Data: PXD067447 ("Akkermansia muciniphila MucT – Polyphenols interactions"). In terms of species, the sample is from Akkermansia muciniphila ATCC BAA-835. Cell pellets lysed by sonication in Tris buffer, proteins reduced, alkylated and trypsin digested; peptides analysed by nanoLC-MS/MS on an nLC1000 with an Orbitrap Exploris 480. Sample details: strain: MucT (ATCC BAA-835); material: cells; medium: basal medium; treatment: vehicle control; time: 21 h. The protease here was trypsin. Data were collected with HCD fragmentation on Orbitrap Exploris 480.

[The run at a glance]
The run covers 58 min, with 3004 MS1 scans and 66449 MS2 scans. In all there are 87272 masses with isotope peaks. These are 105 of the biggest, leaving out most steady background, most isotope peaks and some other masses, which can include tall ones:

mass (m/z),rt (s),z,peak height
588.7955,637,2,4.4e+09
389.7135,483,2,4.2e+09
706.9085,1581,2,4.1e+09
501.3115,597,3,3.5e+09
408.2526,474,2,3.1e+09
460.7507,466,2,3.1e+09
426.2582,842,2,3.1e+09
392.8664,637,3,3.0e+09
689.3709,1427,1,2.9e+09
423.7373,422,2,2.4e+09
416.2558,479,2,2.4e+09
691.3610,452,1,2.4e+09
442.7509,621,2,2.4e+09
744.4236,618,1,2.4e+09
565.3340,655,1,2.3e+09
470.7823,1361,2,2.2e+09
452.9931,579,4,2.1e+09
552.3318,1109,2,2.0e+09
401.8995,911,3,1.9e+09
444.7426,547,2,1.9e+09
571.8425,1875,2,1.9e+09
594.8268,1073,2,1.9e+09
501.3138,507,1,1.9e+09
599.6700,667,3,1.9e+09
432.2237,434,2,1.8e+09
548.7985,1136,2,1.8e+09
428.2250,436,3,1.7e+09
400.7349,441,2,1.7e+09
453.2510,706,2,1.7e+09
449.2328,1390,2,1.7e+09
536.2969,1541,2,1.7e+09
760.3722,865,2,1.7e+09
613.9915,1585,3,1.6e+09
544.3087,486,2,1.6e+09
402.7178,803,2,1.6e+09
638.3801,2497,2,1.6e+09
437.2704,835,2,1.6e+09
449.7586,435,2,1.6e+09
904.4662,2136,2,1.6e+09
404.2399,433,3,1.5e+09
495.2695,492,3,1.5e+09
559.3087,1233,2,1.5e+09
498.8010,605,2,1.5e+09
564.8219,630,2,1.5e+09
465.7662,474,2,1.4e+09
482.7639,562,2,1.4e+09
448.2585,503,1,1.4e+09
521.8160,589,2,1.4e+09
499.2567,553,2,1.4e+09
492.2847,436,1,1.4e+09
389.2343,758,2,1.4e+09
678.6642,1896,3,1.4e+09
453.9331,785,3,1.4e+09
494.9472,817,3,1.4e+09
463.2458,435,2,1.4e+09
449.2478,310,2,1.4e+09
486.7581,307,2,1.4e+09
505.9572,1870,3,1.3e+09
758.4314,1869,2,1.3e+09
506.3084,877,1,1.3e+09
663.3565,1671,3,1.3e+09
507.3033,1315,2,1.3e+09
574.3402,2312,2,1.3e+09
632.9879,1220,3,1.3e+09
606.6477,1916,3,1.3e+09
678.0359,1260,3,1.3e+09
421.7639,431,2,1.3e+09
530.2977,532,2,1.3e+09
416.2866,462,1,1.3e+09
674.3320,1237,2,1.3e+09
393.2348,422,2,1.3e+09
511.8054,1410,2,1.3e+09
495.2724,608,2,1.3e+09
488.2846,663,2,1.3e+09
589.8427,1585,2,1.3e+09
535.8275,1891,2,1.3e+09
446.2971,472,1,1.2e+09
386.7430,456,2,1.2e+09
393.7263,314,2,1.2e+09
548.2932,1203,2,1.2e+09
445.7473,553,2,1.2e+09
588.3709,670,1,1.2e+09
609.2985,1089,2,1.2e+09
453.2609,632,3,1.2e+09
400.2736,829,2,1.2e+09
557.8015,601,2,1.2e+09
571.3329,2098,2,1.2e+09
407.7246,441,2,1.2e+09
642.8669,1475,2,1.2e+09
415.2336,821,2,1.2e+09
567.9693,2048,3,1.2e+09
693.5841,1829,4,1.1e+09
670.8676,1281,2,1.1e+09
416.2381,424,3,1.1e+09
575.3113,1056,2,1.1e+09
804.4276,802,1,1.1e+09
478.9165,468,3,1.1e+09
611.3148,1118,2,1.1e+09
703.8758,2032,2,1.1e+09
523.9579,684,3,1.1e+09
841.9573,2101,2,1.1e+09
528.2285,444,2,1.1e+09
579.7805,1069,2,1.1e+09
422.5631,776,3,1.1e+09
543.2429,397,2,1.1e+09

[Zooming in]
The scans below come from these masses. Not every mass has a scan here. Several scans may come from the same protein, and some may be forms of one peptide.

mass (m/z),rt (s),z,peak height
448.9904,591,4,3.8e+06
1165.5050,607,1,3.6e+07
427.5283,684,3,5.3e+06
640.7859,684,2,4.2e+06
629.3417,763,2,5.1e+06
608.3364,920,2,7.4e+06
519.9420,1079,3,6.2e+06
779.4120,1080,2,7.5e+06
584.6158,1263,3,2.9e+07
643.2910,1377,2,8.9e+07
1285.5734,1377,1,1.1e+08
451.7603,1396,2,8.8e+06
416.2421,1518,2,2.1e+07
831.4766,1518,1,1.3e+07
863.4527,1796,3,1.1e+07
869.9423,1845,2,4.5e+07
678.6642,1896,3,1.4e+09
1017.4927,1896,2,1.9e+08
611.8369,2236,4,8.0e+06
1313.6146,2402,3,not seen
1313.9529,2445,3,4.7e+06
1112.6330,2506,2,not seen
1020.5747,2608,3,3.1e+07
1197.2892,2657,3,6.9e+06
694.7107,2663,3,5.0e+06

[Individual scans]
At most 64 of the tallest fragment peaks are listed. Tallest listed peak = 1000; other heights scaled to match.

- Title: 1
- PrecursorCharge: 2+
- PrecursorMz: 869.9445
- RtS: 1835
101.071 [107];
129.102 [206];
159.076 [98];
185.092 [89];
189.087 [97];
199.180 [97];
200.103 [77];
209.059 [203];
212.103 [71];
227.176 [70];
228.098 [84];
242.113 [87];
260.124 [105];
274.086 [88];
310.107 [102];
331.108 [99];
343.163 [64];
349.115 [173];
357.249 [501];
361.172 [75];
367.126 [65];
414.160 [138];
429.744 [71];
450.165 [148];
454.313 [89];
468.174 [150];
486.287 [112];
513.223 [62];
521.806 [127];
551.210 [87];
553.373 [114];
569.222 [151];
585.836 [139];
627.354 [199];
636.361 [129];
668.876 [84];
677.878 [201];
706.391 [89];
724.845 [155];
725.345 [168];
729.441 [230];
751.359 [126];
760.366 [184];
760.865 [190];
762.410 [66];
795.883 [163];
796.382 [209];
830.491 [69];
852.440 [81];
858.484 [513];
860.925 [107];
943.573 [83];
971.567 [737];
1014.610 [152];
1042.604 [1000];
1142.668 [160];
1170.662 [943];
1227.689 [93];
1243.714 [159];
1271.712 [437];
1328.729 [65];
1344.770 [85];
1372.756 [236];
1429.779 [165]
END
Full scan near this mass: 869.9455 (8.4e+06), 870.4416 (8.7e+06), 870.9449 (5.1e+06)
Call: ILARFQELAQTTGTSC
Match confidence: 0.99
Ions assigned: b9 1042.604 | b10 1170.662 | b8 971.567 | b7 858.484 | b11 1271.712 | b12 1372.756 | b6 729.441 | y2 209.059 | b12-H2O 2+ 677.878 | b11-H2O 2+ 627.354 | y4-H2O 349.115 | b13 1429.779 | a10 1142.668 | a11 1243.714 | a9 1014.610 | y6 569.222 | y5 468.174 | y5-H2O 450.165 | b10 2+ 585.836 | b11 2+ 636.361 | b9 2+ 521.806 | b8 2+ 486.287 | Imm-Q 101.071 | internal TTG 260.124 | y3 310.107 | internal TG 159.076 | internal TS 189.087 | a2 199.180 | b13-H2O 2+ 706.391 | b4 454.313 | y6-H2O 551.210 | internal TTG-H2O 242.113 | a12 1344.770 | a8 943.573 | internal AQ 200.103 | internal TTGT 361.172 | b2 227.176 | a7 830.491 | y4 367.126

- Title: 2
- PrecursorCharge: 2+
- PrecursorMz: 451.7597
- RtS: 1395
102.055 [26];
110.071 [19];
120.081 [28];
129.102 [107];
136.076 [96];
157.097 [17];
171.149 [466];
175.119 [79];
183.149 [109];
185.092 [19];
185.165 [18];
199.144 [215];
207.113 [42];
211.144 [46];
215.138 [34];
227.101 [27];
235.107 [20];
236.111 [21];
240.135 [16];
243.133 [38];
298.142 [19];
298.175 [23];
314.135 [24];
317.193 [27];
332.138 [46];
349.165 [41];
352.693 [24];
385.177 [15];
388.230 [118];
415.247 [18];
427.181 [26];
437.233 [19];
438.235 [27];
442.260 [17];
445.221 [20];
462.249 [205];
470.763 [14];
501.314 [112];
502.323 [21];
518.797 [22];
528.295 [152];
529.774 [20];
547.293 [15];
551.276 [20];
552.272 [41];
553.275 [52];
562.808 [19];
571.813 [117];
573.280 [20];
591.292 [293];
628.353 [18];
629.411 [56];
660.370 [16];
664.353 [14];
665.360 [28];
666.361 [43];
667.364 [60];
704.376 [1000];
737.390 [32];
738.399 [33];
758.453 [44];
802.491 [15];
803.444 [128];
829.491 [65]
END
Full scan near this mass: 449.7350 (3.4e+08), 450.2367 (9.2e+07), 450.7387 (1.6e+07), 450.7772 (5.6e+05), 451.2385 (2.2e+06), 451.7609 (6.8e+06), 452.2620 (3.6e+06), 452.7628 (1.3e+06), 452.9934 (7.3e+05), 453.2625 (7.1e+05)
Call: VVLEIC(+71.04)R
Match confidence: 0.90
Ions assigned: y5 704.376 | a2 171.149 | y4 591.292 | b2 199.144 | y3 462.249 | y6 803.444 | y1 175.119 | y2-NH3 332.138 | y2 349.165 | internal LE 243.133 | internal LE-CO 215.138 | Imm-E 102.055 | y5 2+ 352.693 | y4-H2O 573.280 | y3-NH3 445.221

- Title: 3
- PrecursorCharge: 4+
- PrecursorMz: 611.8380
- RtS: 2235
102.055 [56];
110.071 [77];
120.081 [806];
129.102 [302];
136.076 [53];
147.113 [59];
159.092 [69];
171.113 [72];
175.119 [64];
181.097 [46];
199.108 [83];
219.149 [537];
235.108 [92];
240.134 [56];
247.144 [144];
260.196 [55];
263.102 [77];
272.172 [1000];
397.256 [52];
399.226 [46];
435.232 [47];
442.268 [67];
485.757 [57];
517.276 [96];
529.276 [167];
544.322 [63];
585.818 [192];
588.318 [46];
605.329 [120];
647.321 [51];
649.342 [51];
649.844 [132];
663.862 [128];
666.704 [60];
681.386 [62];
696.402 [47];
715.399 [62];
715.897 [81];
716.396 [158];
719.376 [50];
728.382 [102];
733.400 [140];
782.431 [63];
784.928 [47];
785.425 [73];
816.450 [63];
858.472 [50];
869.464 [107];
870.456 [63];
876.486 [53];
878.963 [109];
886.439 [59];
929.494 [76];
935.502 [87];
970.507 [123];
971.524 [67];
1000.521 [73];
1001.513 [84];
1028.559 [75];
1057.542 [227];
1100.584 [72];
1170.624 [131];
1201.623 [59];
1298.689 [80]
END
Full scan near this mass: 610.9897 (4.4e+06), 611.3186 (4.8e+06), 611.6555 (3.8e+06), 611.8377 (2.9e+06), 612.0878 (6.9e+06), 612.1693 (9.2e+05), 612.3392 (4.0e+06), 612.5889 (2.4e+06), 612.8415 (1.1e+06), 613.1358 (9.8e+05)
Call: FVAEKLSTLEGVLSTSTHFHLK
Match confidence: 0.99
Ions assigned: Imm-F 120.081 | a2 219.149 | y1-H2O 129.102 | y9 1057.542 | y10 2+ 585.818 | y9 2+ 529.276 | b2 247.144 | y20 3+ 733.400 | y10 1170.624 | y12 2+ 663.862 | y8 970.507 | y16 2+ 878.963 | y7 869.464 | y13 2+ 728.382 | y17 2+ 935.502 | Imm-H 110.071 | y14 2+ isotope 785.425 | internal VA 171.113 | internal AEKL 442.268 | y16-NH3 2+ 870.456 | y4 544.322 | y6 782.431 | y5 681.386 | y18 3+ 666.704 | y1 147.113 | y8 2+ 485.757 | Imm-E 102.055 | y2 260.196 | b8 876.486 | y3 397.256 | b8-H2O 858.472 | y13-H2O 2+ 719.376 | y14 2+ 784.928 | y7 2+ 435.232 | b11 2+ 588.318 | internal LEGV 399.226

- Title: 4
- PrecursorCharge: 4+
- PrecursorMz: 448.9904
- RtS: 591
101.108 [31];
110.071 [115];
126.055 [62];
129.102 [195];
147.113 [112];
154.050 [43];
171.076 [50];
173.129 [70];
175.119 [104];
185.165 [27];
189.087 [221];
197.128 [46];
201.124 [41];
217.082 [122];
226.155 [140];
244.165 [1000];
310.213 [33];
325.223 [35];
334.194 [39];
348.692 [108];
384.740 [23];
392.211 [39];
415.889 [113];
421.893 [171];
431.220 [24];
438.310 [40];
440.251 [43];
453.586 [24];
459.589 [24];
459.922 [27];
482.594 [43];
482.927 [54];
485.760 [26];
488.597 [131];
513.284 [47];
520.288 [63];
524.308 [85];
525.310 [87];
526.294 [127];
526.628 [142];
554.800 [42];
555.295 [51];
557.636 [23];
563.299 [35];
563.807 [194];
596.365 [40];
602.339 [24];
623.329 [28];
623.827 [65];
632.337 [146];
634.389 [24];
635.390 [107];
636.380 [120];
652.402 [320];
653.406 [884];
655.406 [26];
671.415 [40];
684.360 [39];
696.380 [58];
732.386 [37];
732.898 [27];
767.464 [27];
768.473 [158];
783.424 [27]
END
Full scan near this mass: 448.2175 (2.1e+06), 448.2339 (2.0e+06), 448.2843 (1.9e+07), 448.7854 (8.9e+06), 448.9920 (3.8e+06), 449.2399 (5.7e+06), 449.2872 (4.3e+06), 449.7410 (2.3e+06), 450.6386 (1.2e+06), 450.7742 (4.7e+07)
Call: SEISIHTESGRPPARR
Match confidence: 0.99
Ions assigned: a2 189.087 | y10 2+ 563.807 | y11 3+ 421.893 | y11 2+ 632.337 | y14 3+ isotope 526.628 | y13 3+ 488.597 | y14 3+ 526.294 | b2 217.082 | Imm-H 110.071 | y1 175.119 | y11-NH3 2+ 623.827 | y10-NH3 2+ 555.295 | y9 2+ 513.284 | y8-NH3 2+ 440.251 | y10-H2O 2+ 554.800 | y5 596.365 | y11-H2O 2+ 623.329 | y12 3+ isotope 459.922 | y12 3+ 459.589
Probable second peptide in the scan: KPVIVDPK/2 at m/z 448.28, with y1 147.113 | b2 226.155 | y2 244.165 | b3 325.223 | b4 438.310 | b6 652.402 | y7 767.464

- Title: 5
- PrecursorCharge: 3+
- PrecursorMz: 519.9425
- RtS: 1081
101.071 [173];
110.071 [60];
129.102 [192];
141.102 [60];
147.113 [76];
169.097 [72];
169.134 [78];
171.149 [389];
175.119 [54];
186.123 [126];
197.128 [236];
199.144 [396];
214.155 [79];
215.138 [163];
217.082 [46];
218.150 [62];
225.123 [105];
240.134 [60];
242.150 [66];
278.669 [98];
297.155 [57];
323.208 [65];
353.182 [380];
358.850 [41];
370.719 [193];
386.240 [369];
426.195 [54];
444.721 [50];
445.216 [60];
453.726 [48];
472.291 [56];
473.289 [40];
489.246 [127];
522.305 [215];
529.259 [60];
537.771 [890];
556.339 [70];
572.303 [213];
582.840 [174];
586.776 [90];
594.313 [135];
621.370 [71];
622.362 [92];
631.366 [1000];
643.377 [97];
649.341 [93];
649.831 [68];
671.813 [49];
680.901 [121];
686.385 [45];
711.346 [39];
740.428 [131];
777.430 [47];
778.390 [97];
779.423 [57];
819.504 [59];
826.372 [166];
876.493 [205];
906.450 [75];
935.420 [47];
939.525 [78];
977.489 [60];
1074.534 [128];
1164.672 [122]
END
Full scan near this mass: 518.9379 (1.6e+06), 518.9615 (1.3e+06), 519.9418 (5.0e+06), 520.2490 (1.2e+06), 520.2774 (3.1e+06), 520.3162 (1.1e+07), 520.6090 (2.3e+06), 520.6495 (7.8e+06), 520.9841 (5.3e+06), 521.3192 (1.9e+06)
Call: ELQIPAQEKTMNR
Match confidence: 0.99
Ions assigned: y9 2+ 537.771 | b3-H2O 353.182 | Imm-Q 101.071 | a2 215.138 | y10 2+ 594.313 | y9 1074.534 | y8 2+ 489.246 | b2-H2O 225.123 | y6 778.390 | y5 649.341 | y7 906.450 | y11-NH3 2+ 649.831 | y9-NH3 2+ 529.259 | y7-NH3 2+ 445.216 | y8 977.489 | internal PAQ 297.155 | y1 175.119 | internal PAQE 426.195 | y7-H2O 2+ 444.721 | y7 2+ 453.726
Probable second peptide in the scan: VVVPPKGAAPSAVPAAK/3 at m/z 520.32, with y1 147.113 | b2 199.144 | y2 218.150 | y4 386.240 | y7 643.377 | y8 740.428 | b9 819.504 | y11 939.525 | y13 1164.672

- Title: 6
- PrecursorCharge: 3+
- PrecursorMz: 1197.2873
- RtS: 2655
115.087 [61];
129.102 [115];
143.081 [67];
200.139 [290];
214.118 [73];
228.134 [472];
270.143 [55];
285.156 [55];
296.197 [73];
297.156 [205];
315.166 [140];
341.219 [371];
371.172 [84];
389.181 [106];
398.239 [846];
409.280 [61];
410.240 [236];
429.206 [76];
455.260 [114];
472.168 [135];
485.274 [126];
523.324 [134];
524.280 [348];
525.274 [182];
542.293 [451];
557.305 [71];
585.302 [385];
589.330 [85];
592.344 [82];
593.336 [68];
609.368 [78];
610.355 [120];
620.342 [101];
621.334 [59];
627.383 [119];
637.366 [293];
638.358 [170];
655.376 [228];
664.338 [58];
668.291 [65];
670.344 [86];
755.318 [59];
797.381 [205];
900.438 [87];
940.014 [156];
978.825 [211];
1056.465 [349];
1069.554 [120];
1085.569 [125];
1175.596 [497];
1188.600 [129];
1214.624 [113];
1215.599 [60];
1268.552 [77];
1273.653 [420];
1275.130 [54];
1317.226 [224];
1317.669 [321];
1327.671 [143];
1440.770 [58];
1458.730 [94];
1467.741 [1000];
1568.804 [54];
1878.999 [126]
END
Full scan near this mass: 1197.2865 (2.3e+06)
Call: NIINSLPGFSPVPDGSDPDLLLLEGKTENASPPGK picked at isotope +1
Match confidence: 0.99
Ions assigned: y29 2+ 1467.741 | y4 398.239 | y23 2+ 1175.596 | b2 228.134 | b5 542.293 | y25 2+ 1273.653 | internal PGFSPV 585.302 | b3 341.219 | b5-H2O 524.280 | b6-H2O 637.366 | a2 200.139 | b6 655.376 | internal INS-H2O 297.156 | b5-NH3 525.274 | b6-NH3 638.358 | y18 2+ 940.014 | y13 1327.671 | internal INS 315.166 | internal PDGSD 472.168 | y18 1878.999 | y5 485.274 | y11 1085.569 | y21 2+ 1069.554 | a6 627.383 | y1-H2O 129.102 | b4 455.260 | internal PGFS 389.181 | y29-H2O 2+ 1458.730 | y9 900.438 | y7 670.344 | y14 1440.770 | y13 2+ 664.338 | y6-NH3 2+ 270.143

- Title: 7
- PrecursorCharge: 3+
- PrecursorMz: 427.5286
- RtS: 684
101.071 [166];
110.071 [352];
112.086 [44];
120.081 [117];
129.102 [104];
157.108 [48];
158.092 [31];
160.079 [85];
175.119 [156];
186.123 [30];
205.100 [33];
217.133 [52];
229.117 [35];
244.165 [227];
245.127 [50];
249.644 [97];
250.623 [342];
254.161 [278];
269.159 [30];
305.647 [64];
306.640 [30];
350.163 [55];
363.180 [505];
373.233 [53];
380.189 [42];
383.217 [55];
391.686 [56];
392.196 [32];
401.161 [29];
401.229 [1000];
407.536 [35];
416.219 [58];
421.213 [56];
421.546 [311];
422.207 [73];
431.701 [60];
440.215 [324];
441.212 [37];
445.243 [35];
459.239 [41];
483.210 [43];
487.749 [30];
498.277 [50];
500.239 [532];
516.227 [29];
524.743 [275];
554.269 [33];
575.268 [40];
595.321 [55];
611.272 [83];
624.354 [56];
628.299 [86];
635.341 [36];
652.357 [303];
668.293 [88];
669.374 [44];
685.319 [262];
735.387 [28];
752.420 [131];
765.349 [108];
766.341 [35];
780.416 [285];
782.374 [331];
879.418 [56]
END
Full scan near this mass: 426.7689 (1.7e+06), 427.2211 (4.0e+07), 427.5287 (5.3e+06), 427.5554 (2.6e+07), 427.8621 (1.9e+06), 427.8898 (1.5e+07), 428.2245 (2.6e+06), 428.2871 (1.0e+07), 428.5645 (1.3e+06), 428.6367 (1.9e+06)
Call: MTPERDGGFDR
Match confidence: 0.90
Ions assigned: y9 2+ 524.743 | y1 175.119 | Imm-F 120.081 | y9 3+ 350.163 | y1-H2O 157.108 | Imm-R-NH3 112.086 | y10 2+ 575.268 | a2 205.100 | y1-NH3 158.092 | y9-NH3 2+ 516.227
Probable second peptide in the scan: RPFPPGQHGMR/3 at m/z 427.22, with b2 254.161 | y3 363.180 | b3 401.229 | y4 500.239 | y5 628.299 | b6 652.357 | y6 685.319 | b7 780.416 | y7 782.374

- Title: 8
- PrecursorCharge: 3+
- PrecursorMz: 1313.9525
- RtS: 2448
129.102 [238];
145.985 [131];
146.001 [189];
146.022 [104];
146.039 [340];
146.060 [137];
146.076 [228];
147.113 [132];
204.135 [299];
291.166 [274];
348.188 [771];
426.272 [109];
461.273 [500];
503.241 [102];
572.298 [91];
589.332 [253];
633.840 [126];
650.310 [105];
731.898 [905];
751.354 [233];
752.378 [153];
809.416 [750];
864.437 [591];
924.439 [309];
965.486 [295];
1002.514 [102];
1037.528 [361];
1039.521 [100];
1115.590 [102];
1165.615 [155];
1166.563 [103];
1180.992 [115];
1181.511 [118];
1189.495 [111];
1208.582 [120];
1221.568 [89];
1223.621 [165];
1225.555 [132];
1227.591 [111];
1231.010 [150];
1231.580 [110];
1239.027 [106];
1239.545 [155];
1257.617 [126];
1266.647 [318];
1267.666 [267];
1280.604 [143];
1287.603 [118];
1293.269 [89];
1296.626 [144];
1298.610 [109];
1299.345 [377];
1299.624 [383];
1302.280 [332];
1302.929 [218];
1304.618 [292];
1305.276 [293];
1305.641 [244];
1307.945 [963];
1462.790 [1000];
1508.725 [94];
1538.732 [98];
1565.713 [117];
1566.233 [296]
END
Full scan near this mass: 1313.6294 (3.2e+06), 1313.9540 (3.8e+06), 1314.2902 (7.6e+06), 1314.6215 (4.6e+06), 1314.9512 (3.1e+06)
Call: TM(+15.99)N(-17.03)RFTITCADECFLTGTAAECVPVTKLDGYQLGSGK
Match confidence: 0.25
Runners-up: something else (0.75)
Ions assigned: y14 1462.790 | precursor-H2O 3+ 1307.945 | y14 2+ 731.898 | y4 348.188 | y8 809.416 | y5 461.273 | y10 1037.528 | y9 924.439 | y2 204.135 | b29 2+ 1566.233 | y3 291.166 | y6 589.332 | y1-H2O 129.102 | y11 1165.615 | b23-NH3 2+ 1231.010 | y1 147.113 | y12 2+ 633.840 | b22-H2O 2+ 1180.992 | internal PVTK 426.272 | y6-NH3 572.298

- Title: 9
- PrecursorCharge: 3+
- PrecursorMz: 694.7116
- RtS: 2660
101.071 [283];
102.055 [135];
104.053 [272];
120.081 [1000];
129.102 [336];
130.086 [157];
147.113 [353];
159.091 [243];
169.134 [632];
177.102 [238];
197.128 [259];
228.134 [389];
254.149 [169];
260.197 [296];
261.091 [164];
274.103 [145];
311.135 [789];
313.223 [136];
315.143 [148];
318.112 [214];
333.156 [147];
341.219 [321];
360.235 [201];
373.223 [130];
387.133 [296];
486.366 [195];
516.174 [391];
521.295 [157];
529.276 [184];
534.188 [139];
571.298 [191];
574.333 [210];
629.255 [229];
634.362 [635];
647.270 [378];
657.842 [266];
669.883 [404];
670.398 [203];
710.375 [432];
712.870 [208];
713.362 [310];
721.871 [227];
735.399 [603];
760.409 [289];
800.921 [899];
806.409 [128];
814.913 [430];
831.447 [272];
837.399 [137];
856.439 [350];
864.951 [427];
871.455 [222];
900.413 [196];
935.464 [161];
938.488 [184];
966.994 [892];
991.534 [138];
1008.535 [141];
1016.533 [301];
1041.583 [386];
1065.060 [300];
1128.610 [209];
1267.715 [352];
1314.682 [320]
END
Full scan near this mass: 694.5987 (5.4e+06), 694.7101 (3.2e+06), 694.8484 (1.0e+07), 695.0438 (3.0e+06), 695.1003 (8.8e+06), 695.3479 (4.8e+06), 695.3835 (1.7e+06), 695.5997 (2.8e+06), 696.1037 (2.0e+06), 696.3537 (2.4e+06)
Call: AGVLLWQGESPLAWVDGKR
Match confidence: 0.99
Ions assigned: y14 2+ 814.913 | b3 228.134 | y9 1041.583 | b4 341.219 | y12 1314.682 | y13-NH3 2+ 713.362 | y6 760.409 | a2 101.071 | y7 831.447 | y12 2+ 657.842 | Imm-W 159.091 | y13 2+ 721.871 | y15 2+ 871.455 | y5 574.333 | y10 1128.610 | y13-H2O 2+ 712.870 | y3 360.235 | y9 2+ 521.295 | a4 313.223 | Imm-E 102.055
Probable second peptide in the scan: ESGMELPVGFQMMAPHFREDLLLK/4 at m/z 694.60, with y1 147.113 | y2 260.197 | b3 274.103 | y4 486.366 | b5 534.188 | b6 647.270 | b9 900.413 | y10 1267.715

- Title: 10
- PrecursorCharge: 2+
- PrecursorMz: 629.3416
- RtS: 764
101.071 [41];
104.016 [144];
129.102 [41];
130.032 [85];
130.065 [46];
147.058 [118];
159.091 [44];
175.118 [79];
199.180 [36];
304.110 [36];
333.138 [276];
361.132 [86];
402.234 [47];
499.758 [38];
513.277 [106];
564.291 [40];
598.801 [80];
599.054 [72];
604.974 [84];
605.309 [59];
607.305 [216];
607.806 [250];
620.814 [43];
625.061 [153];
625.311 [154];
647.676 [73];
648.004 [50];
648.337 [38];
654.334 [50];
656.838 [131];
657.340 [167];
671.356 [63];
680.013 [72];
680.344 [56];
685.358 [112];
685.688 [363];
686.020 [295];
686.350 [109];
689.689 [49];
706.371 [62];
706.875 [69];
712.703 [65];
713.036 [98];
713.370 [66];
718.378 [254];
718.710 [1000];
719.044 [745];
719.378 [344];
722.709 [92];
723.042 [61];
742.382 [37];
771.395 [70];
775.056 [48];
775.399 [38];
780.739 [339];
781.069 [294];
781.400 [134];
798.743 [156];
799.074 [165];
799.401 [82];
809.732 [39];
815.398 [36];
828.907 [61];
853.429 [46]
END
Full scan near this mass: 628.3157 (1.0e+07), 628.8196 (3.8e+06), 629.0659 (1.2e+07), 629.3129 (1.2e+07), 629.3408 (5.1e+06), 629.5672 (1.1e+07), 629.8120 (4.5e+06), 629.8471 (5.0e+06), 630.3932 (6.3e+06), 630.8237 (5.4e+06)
Call: LIQTMPGGERR
Match confidence: 0.60
Runners-up: something else (0.40)
Ions assigned: b8-NH3 781.400 | y1 175.118 | y6 671.356 | y6-NH3 654.334 | Imm-Q 101.071 | y10-NH3 2+ 564.291 | a2 199.180

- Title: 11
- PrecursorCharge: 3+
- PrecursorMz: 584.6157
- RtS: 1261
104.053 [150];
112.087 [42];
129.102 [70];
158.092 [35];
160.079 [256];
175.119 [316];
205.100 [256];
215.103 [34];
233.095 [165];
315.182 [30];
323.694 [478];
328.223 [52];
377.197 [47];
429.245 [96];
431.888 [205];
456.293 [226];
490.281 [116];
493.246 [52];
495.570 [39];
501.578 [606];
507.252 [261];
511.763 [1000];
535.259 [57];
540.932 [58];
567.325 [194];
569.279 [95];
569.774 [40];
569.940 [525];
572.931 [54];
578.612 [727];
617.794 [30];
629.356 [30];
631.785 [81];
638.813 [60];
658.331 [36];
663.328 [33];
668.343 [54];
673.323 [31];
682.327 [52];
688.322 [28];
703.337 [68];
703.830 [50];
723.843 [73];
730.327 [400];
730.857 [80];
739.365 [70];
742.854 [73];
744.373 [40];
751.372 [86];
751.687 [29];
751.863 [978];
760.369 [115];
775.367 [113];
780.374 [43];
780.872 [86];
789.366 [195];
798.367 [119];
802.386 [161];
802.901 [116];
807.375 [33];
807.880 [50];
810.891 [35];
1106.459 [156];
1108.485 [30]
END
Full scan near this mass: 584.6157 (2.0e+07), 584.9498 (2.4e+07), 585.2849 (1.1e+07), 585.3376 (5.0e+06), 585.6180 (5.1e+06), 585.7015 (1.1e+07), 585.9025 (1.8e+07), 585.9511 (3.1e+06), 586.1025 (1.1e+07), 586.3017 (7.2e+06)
Against scan 7, this peptide measures about 471.26 Da heavier. The peaks in common include that scan's y1. Shifted by that mass, divided by the ion's charge: scan 7's y9 2+ to 760.369 (y13 2+ here), y9 3+ to 507.252 (y13 3+ here), y10 2+ to 810.891 (y14 2+ here).
Call: MTPERDGGFDRLAMR
Match confidence: 0.99
Ions assigned: y9 2+ 511.763 | y13-NH3 2+ 751.863 | precursor-H2O 3+ 578.612 | y5 2+ 323.694 | b6 730.327 | y1 175.119 | y13 3+ 507.252 | a2 205.100 | b14 2+ 789.366 | b2 233.095 | y14-NH3 2+ 802.386 | b10 1106.459 | Imm-M 104.053 | y4 490.281 | y13 2+ 760.369 | y10 2+ 569.279 | y13-H2O 2+ 751.372 | b11 2+ 631.785 | b13 2+ 723.843 | y12-NH3 2+ 703.337 | y11-NH3 2+ 638.813 | y14 3+ 540.932 | y3 377.197 | Imm-R-NH3 112.087 | y6-NH3 744.373 | y14 2+ 810.891 | y1-NH3 158.092 | y5-NH3 629.356 | y5-NH3 2+ 315.182 | b12 2+ 688.322

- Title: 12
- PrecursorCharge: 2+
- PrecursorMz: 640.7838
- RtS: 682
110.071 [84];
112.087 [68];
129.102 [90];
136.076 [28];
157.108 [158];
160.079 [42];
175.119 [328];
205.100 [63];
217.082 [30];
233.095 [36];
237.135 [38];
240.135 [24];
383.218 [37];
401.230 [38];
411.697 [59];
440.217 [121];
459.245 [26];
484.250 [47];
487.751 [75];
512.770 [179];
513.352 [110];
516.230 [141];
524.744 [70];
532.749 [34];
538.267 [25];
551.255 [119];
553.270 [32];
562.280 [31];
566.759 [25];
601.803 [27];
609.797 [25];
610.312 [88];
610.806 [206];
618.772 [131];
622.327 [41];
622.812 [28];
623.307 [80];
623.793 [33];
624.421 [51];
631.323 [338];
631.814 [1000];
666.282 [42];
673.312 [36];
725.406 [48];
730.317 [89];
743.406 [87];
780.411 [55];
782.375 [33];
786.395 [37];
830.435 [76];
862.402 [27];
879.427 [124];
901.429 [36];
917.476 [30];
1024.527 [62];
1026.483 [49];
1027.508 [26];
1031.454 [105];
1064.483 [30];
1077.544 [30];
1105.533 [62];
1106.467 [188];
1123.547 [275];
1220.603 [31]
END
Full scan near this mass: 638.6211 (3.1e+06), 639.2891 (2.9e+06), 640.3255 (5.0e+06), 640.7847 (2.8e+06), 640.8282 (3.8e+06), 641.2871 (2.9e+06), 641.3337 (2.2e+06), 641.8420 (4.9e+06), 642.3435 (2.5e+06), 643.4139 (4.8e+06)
Compared with scan 11, the neutral mass is about 471.27 Da lighter. Recurring here: that scan's b2, b6, b10 and y1. Moved by the same mass, divided by the ion's charge: scan 11's y13 2+ to 524.744 (y9 2+ here).
Call: MTPERDGGFDR
Match confidence: 0.90
Ions assigned: y1 175.119 | b10 1106.467 | y1-H2O 157.108 | y9-NH3 2+ 516.230 | y5 551.255 | y9-NH3 1031.454 | b6 730.317 | y9 2+ 524.744 | Imm-R-NH3 112.087 | a2 205.100 | y7 2+ 411.697 | internal TPER 484.250 | y6 666.282 | b2 233.095 | y10-NH3 2+ 566.759
Probable second peptide in the scan: RPFPPGQHGMR/2 at m/z 640.33, with b3 401.230 | b7 780.411 | y7 782.375 | y8 879.427 | b8 917.476 | b10 1105.533 | y10 1123.547

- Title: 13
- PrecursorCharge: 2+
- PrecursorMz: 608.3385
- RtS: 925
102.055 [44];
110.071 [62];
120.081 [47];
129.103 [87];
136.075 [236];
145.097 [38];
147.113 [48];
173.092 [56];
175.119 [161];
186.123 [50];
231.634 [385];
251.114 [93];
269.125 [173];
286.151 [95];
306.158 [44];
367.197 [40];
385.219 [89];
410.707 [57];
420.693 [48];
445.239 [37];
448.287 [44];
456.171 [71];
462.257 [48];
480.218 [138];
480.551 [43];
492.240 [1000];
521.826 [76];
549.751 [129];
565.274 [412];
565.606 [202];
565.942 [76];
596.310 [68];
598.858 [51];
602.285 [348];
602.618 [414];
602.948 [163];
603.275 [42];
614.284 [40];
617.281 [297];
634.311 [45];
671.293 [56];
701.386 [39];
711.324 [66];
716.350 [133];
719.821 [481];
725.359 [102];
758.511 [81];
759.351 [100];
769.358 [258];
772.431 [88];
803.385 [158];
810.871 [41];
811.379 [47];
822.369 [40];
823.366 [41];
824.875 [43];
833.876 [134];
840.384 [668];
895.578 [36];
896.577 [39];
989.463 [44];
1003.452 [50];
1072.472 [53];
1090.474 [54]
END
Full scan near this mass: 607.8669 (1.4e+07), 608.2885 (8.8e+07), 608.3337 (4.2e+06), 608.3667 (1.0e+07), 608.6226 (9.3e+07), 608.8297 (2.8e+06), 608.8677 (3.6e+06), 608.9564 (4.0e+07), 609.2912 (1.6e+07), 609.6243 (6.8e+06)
Call: TATAVAGPTGITR
Match confidence: 0.90
Ions assigned: y1 175.119 | y8 772.431 | b2 173.092 | y7 701.386 | a2 145.097
Probable second peptide in the scan: ERVPNEDYSVGDRMR/3 at m/z 608.29, with b2 286.151 | y2 306.158 | b3 385.219 | y3 462.257 | y5 634.311 | b6 725.359 | b7 840.384 | b8 1003.452 | b9 1090.474

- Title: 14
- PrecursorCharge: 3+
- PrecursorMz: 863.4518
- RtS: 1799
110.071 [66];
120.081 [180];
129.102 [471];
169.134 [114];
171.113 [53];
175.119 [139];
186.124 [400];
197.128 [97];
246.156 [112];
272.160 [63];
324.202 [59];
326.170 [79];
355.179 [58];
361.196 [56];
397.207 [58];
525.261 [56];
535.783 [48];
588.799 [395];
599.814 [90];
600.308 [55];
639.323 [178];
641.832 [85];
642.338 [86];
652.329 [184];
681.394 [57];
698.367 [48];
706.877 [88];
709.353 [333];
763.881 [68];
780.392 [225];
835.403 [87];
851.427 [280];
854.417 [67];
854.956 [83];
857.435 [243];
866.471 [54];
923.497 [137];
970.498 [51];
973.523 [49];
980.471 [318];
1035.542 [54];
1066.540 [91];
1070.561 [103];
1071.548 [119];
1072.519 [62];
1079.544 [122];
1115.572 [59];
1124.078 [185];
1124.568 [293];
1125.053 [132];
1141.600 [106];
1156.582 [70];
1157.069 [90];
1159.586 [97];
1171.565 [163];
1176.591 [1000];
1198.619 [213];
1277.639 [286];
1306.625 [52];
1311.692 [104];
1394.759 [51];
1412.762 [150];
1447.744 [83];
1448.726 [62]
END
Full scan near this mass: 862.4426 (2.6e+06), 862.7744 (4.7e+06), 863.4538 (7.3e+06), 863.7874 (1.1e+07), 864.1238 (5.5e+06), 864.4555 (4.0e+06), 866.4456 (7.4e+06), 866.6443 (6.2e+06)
Call: GVGKPLENAGFAGITPVEAAGPGHWR
Match confidence: 0.99
Ions assigned: y11 1176.591 | a2 129.102 | a3 186.124 | y11 2+ 588.799 | y6 709.353 | y9 980.471 | b12-NH3 1124.568 | y12 1277.639 | y8 851.427 | y7 780.392 | b13 1198.619 | y22 2+ 1124.078 | y5 652.329 | Imm-F 120.081 | y12 2+ 639.323 | b15 1412.762 | y1 175.119 | b10 923.497 | y10 1079.544 | internal PV-CO 169.134 | b12 1141.600 | b14 1311.692 | b11 1070.561 | internal PV 197.128 | y21-H2O 2+ 1066.540 | b13 2+ 599.814 | b15 2+ 706.877 | y14 1447.744 | internal PVE 326.170 | Imm-H 110.071 | internal GIT 272.160 | b4-H2O 324.202 | internal PVEA 397.207 | y6 2+ 355.179 | b7 681.394 | y2 361.196 | b9 866.471 | internal GI 171.113 | b11 2+ 535.783 | b15-NH3 2+ 698.367

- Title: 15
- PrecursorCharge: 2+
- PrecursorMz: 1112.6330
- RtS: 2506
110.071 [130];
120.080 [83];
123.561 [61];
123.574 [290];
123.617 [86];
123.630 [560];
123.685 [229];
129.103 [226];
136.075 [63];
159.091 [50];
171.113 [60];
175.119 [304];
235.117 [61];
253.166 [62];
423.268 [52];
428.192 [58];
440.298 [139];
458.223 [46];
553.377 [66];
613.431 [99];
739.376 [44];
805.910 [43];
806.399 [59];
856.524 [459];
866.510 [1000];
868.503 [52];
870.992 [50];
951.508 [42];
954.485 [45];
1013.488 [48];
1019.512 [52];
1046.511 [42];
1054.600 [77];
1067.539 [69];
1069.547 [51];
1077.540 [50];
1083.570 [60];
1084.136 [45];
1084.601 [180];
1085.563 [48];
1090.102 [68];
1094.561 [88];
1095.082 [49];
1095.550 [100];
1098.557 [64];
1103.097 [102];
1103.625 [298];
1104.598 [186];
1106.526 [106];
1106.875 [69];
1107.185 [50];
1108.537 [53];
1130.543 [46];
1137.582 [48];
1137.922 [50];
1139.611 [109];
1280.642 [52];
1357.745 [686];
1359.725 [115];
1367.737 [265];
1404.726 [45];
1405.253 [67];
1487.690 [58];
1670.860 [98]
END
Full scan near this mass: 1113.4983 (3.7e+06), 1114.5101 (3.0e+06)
Call: AVLRLPTDAFPADNELLLVR picked at isotope +1
Match confidence: 0.90
Ions assigned: b8 866.510 | y12 1357.745 | y7 856.524 | y1 175.119 | precursor-NH3 2+ 1103.625 | b13 1367.737 | b10 1084.601 | b4 440.298 | y5 613.431 | y15 1670.860 | Imm-F 120.080 | b5 553.377 | b2 171.113 | b4-NH3 423.268 | b15 2+ 805.910

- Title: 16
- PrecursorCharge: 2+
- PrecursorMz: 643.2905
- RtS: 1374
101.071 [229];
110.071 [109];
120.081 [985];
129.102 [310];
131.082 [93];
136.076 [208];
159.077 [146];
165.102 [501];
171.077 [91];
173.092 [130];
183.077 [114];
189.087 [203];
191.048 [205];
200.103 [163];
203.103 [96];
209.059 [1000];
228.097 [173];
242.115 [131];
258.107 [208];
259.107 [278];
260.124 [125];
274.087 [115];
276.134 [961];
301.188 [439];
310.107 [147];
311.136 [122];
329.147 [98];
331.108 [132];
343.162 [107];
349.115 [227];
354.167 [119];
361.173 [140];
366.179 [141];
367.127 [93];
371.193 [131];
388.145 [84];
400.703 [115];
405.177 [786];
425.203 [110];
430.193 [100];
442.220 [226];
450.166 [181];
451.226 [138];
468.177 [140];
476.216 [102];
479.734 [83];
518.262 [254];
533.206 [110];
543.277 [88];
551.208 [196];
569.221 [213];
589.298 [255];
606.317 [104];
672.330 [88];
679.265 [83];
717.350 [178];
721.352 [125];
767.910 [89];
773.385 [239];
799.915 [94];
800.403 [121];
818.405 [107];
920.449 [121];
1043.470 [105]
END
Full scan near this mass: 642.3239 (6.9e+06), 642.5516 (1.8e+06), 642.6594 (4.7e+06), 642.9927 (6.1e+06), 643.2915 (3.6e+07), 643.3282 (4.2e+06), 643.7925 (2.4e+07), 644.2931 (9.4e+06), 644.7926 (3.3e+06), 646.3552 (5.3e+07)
Against scan 1, this peptide measures about 453.31 Da lighter. Recurring here: scan 1's y2, y3, y4, y5 and y6. Moved by the same mass: that scan's b6 to 276.134 (b2 here), b7 to 405.177 (b3 here), b8 to 518.262 (b4 here), b9 to 589.298 (b5 here), b10 to 717.350 (b6 here).
Call: FQELAQTTGTSC
Match confidence: 0.99
Ions assigned: y2 209.059 | Imm-F 120.081 | b2 276.134 | b3 405.177 | b2-NH3 259.107 | b5 589.298 | b4 518.262 | Imm-Q 101.071 | y4-H2O 349.115 | y6 569.221 | internal QE 258.107 | y2-H2O 191.048 | internal TS 189.087 | y6-H2O 551.208 | y5-H2O 450.166 | b6 717.350 | internal AQ 200.103 | y3 310.107 | internal TG 159.077 | y5 468.177 | internal TTGT 361.173 | internal QEL 371.193 | internal TTG-H2O 242.115 | internal TTG 260.124 | b7 818.405 | internal TT 203.103 | internal TG-CO 131.082 | y4 367.127 | internal TS-H2O 171.077 | y7-H2O 679.265

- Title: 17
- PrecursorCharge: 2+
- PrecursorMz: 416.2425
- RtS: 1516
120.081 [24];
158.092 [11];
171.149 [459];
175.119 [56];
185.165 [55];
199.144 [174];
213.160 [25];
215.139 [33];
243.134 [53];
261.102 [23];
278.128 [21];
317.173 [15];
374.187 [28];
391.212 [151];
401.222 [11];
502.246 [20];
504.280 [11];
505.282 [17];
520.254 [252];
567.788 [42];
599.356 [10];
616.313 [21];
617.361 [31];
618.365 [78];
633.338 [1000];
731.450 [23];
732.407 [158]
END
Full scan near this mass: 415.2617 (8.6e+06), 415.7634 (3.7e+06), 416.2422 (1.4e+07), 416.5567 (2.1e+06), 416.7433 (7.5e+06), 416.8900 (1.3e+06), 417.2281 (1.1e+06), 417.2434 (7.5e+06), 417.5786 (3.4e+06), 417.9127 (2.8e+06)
Against scan 2, the neutral mass is about 71.03 Da lighter. Recurring here: that scan's b2 and y1. Shifted by that mass, divided by the ion's charge: that scan's y2 to 278.128, y3 to 391.212, y4 to 520.254, y5 to 633.338, y5 2+ to 317.173.
Call: VVLEICR
Match confidence: 0.99
Ions assigned: y5 633.338 | a2 171.149 | y4 520.254 | b2 199.144 | y6 732.407 | y3 391.212 | y1 175.119 | internal VL-CO 185.165 | internal LE 243.134 | internal LE-CO 215.139 | y3-NH3 374.187 | internal VL 213.160 | y2-NH3 261.102 | y5-NH3 616.313 | y2 278.128 | y4-H2O 502.246 | y5 2+ 317.173 | y1-NH3 158.092

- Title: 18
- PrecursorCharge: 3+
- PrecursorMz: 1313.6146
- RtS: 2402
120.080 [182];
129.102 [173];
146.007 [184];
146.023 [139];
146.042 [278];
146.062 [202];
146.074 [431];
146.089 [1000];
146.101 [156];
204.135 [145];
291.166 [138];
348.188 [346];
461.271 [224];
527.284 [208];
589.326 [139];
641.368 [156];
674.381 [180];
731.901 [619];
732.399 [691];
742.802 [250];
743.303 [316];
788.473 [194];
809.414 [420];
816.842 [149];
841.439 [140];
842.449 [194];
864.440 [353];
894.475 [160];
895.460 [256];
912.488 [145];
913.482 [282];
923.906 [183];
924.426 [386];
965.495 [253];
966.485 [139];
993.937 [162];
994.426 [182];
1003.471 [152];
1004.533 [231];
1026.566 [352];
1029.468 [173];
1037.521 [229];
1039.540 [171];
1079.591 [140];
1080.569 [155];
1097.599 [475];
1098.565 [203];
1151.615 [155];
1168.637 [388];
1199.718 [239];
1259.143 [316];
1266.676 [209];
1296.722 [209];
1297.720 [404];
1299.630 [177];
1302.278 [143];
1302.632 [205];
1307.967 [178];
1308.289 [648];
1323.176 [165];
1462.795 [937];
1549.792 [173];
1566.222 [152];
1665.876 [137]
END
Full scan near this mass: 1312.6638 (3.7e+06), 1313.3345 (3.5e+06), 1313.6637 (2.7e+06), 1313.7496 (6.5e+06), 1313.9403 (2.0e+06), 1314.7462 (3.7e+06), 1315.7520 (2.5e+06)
Call: TM(+15.99)NRFTIT(-18.01)CADECFLTGTAAECVPVTKLDGYQLGSGK
Match confidence: 0.10
Runners-up: T(-18.01)M(+15.99)NRFTITCADECFLTGTAAECVPVTKLDGYQLGSGK (0.10); TM(+15.99)NRFT(-18.01)ITCADECFLTGTAAECVPVTKLDGYQLGSGK (0.10); something else (0.70)
Ions assigned, taking the likeliest candidate: y3 2+ 146.089 | y14 1462.795 | y14 2+ isotope 732.399 | y14 2+ 731.901 | y8 809.414 | y9 924.426 | y4 348.188 | b13 2+ isotope 743.303 | b13 2+ 742.802 | y10 1037.521 | y5 461.271 | y12 1266.676 | Imm-F 120.080 | precursor-NH3 3+ 1307.967 | y1-H2O 129.102 | b18-NH3 2+ 993.937 | y2 204.135 | y6 589.326 | y3 291.166

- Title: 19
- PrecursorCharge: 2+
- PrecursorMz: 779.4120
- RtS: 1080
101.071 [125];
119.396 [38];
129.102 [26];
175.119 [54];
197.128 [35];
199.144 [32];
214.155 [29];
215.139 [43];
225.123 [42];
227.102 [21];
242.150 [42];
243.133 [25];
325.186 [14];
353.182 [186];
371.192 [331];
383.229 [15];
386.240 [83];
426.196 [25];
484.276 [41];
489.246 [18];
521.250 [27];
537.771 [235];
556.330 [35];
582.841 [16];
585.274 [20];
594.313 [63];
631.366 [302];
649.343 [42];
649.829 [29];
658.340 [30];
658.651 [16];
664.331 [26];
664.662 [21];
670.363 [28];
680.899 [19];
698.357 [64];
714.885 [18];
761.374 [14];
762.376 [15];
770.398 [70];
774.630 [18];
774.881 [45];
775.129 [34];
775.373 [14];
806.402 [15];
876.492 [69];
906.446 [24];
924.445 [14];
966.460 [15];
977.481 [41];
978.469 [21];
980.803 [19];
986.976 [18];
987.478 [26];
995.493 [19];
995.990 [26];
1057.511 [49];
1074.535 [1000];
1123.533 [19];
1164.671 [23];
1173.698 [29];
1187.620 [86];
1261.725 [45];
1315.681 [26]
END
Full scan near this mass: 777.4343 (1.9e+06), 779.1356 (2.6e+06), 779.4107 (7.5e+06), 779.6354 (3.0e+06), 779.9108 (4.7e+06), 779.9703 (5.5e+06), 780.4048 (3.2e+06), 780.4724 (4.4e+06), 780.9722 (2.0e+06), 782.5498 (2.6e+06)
The same neutral mass as scan 5, at another charge and at about the same time. The peaks in common include that scan's y1, y5, y7, y8, y8 2+, y9, y9 2+ and y10 2+.
Call: ELQIPAQEKTMNR
Match confidence: 0.90
Ions assigned: y9 1074.535 | b3 371.192 | y9 2+ 537.771 | b3-H2O 353.182 | Imm-Q 101.071 | y10 1187.620 | precursor-H2O 2+ 770.398 | y10 2+ 594.313 | y1 175.119 | y9-NH3 1057.511 | a2 215.139 | b2-H2O 225.123 | y5 649.343 | internal LQ 242.150 | y8 977.481 | b4 484.276 | y11 2+ 658.340 | y11-NH3 2+ 649.829 | internal LQ-CO 214.155 | y4 521.250 | y11 1315.681 | b2 243.133 | internal PAQE 426.196 | y7 906.446 | y12 2+ 714.885 | y8 2+ 489.246
Probable second peptide in the scan: VVVPPKGAAPSAVPAAK/2 at m/z 779.97, with b2 199.144 | y4 386.240 | y13 1164.671 | b13 1173.698 | y14 1261.725

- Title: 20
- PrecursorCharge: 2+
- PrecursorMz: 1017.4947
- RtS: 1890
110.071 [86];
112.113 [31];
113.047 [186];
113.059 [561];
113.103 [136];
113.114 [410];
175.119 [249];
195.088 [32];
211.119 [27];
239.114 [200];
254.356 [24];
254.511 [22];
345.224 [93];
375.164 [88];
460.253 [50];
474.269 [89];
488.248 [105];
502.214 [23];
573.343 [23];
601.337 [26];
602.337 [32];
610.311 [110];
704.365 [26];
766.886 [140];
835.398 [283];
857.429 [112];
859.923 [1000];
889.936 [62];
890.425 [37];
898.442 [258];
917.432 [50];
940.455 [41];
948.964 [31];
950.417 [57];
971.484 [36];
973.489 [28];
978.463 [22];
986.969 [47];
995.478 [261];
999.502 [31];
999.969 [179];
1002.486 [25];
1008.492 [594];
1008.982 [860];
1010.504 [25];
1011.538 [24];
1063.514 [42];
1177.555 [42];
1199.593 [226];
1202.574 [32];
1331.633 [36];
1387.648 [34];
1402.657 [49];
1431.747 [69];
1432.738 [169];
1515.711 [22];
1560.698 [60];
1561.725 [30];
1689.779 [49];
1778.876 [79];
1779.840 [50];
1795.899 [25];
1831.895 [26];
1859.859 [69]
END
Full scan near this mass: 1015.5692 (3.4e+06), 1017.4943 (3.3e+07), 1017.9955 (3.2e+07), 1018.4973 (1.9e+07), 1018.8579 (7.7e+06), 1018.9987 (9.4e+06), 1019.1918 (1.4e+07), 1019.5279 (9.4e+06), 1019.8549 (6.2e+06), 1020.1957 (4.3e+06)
Call: LSDGELAERLDMTEEAVR
Match confidence: 0.99
Ions assigned: y15 2+ 859.923 | precursor-NH3 2+ 1008.982 | precursor-H2O 2+ 1008.492 | y7 835.398 | y1 175.119 | b11 1199.593 | y13 2+ 766.886 | y10 2+ 610.311 | y3 345.224 | y4 474.269 | b17 1859.859 | b14 1560.698 | y8 950.417 | y16 2+ 917.432 | y12-NH3 1402.657 | b15 1689.779 | y9 1063.514 | b9 971.484 | y11-NH3 1331.633 | y10-NH3 1202.574 | y6 704.365 | b5 502.214

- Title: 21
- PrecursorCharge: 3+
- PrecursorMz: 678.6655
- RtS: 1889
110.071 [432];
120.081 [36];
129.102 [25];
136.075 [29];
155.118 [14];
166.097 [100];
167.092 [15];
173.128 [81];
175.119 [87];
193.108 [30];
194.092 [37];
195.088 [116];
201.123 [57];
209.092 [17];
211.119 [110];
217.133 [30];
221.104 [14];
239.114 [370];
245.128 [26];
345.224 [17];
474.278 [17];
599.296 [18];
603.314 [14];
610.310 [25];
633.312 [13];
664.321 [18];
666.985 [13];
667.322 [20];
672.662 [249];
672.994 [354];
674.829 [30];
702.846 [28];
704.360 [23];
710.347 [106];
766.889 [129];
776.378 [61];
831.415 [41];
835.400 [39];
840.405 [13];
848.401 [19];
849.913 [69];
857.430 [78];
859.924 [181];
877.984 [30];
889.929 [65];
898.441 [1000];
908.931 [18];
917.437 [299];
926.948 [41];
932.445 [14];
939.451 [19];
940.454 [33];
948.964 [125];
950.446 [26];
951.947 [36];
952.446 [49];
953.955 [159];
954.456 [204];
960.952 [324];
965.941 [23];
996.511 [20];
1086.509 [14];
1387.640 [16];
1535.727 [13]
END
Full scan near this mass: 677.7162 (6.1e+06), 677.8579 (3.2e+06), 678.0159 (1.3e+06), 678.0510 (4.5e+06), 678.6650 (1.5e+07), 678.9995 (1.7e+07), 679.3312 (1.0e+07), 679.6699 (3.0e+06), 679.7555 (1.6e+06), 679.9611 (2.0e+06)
The same neutral mass as scan 20, in a different charge state and at about the same time. Recurring here: that scan's y1, y3, y6, y7, y10 2+, y13 2+, y15 2+ and y16 2+.
Call: LSDGELAERLDMTEEAVR
Match confidence: 0.99
Ions assigned: precursor-NH3 3+ 672.994 | y17 2+ 960.952 | y16 2+ 917.437 | precursor-H2O 3+ 672.662 | b9-NH3 954.456 | y15 2+ 859.924 | y13 2+ 766.889 | y12 2+ 710.347 | y1 175.119 | a2 173.128 | b2 201.123 | y17-NH3 2+ 952.446 | y14 2+ 831.415 | y7 835.400 | y17-H2O 2+ 951.947 | y11 2+ 674.829 | y10 2+ 610.310 | y6 704.360 | y16-NH3 2+ 908.931 | y3 345.224 | y5 603.314

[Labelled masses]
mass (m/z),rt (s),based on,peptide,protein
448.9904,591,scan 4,SEISIHTESGRPPARR,Aerotolerance regulator N-terminal domain-containing protein (B2URA5)
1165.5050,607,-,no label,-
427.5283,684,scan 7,MTPERDGGFDR,"Transcriptional regulator, AsnC family (B2UMN2)"
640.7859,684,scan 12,MTPERDGGFDR,"Transcriptional regulator, AsnC family (B2UMN2)"
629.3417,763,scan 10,LIQTMPGGERR (uncertain),"Aerotolerance regulator N-terminal domain-containing protein (B2URA5), if the peptide is right"
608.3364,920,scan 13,TATAVAGPTGITR,Aerotolerance regulator N-terminal domain-containing protein (B2URA5)
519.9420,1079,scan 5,ELQIPAQEKTMNR,ilvE
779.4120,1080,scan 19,ELQIPAQEKTMNR,ilvE
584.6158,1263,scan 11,MTPERDGGFDRLAMR,"Transcriptional regulator, AsnC family (B2UMN2)"
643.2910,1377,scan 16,FQELAQTTGTSC,ilvE
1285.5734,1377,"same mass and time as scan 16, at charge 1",FQELAQTTGTSC,ilvE
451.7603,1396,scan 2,VVLEIC(+71.04)R,ilvE
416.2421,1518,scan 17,VVLEICR,ilvE
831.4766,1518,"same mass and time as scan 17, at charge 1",VVLEICR,ilvE
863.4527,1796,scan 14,GVGKPLENAGFAGITPVEAAGPGHWR,Aerotolerance regulator N-terminal domain-containing protein (B2URA5)
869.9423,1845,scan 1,ILARFQELAQTTGTSC,ilvE
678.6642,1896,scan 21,LSDGELAERLDMTEEAVR,"Transcriptional regulator, AsnC family (B2UMN2)"
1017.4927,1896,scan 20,LSDGELAERLDMTEEAVR,"Transcriptional regulator, AsnC family (B2UMN2)"
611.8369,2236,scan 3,FVAEKLSTLEGVLSTSTHFHLK,"Transcriptional regulator, AsnC family (B2UMN2)"
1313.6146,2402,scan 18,TM(+15.99)NRFTIT(-18.01)CADECFLTGTAAECVPVTKLDGYQLGSGK (only a guess),"ilvE, if the peptide is right"
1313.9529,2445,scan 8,TM(+15.99)N(-17.03)RFTITCADECFLTGTAAECVPVTKLDGYQLGSGK (only a guess),"ilvE, if the peptide is right"
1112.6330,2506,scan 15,AVLRLPTDAFPADNELLLVR picked at isotope +1,Aerotolerance regulator N-terminal domain-containing protein (B2URA5)
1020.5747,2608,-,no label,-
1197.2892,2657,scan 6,NIINSLPGFSPVPDGSDPDLLLLEGKTENASPPGK picked at isotope +1,Aerotolerance regulator N-terminal domain-containing protein (B2URA5)
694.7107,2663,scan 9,AGVLLWQGESPLAWVDGKR,Aerotolerance regulator N-terminal domain-containing protein (B2URA5)

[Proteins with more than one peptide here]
- Scans 1, 2, 5, 16, 17 and 19: 4 peptides of Branched-chain-amino-acid aminotransferase (ilvE, B2UQ25). These scans cover residues 213-232 and 273-288 of its 288 residues. Scans 8 and 18 may belong here too.
- Scans 3, 7, 11, 12, 20 and 21: 4 peptides of Transcriptional regulator, AsnC family (Amuc_1770, B2UMN2). These scans cover residues 16-33, 70-84 and 118-139 of its 161 residues.
- Scans 4, 6, 9, 13, 14 and 15: 6 peptides of Aerotolerance regulator N-terminal domain-containing protein (Amuc_1165, B2URA5). These scans cover residues 171-183, 200-225, 238-253, 276-295, 317-351 and 397-415 of its 575 residues. Scan 10 may belong here too.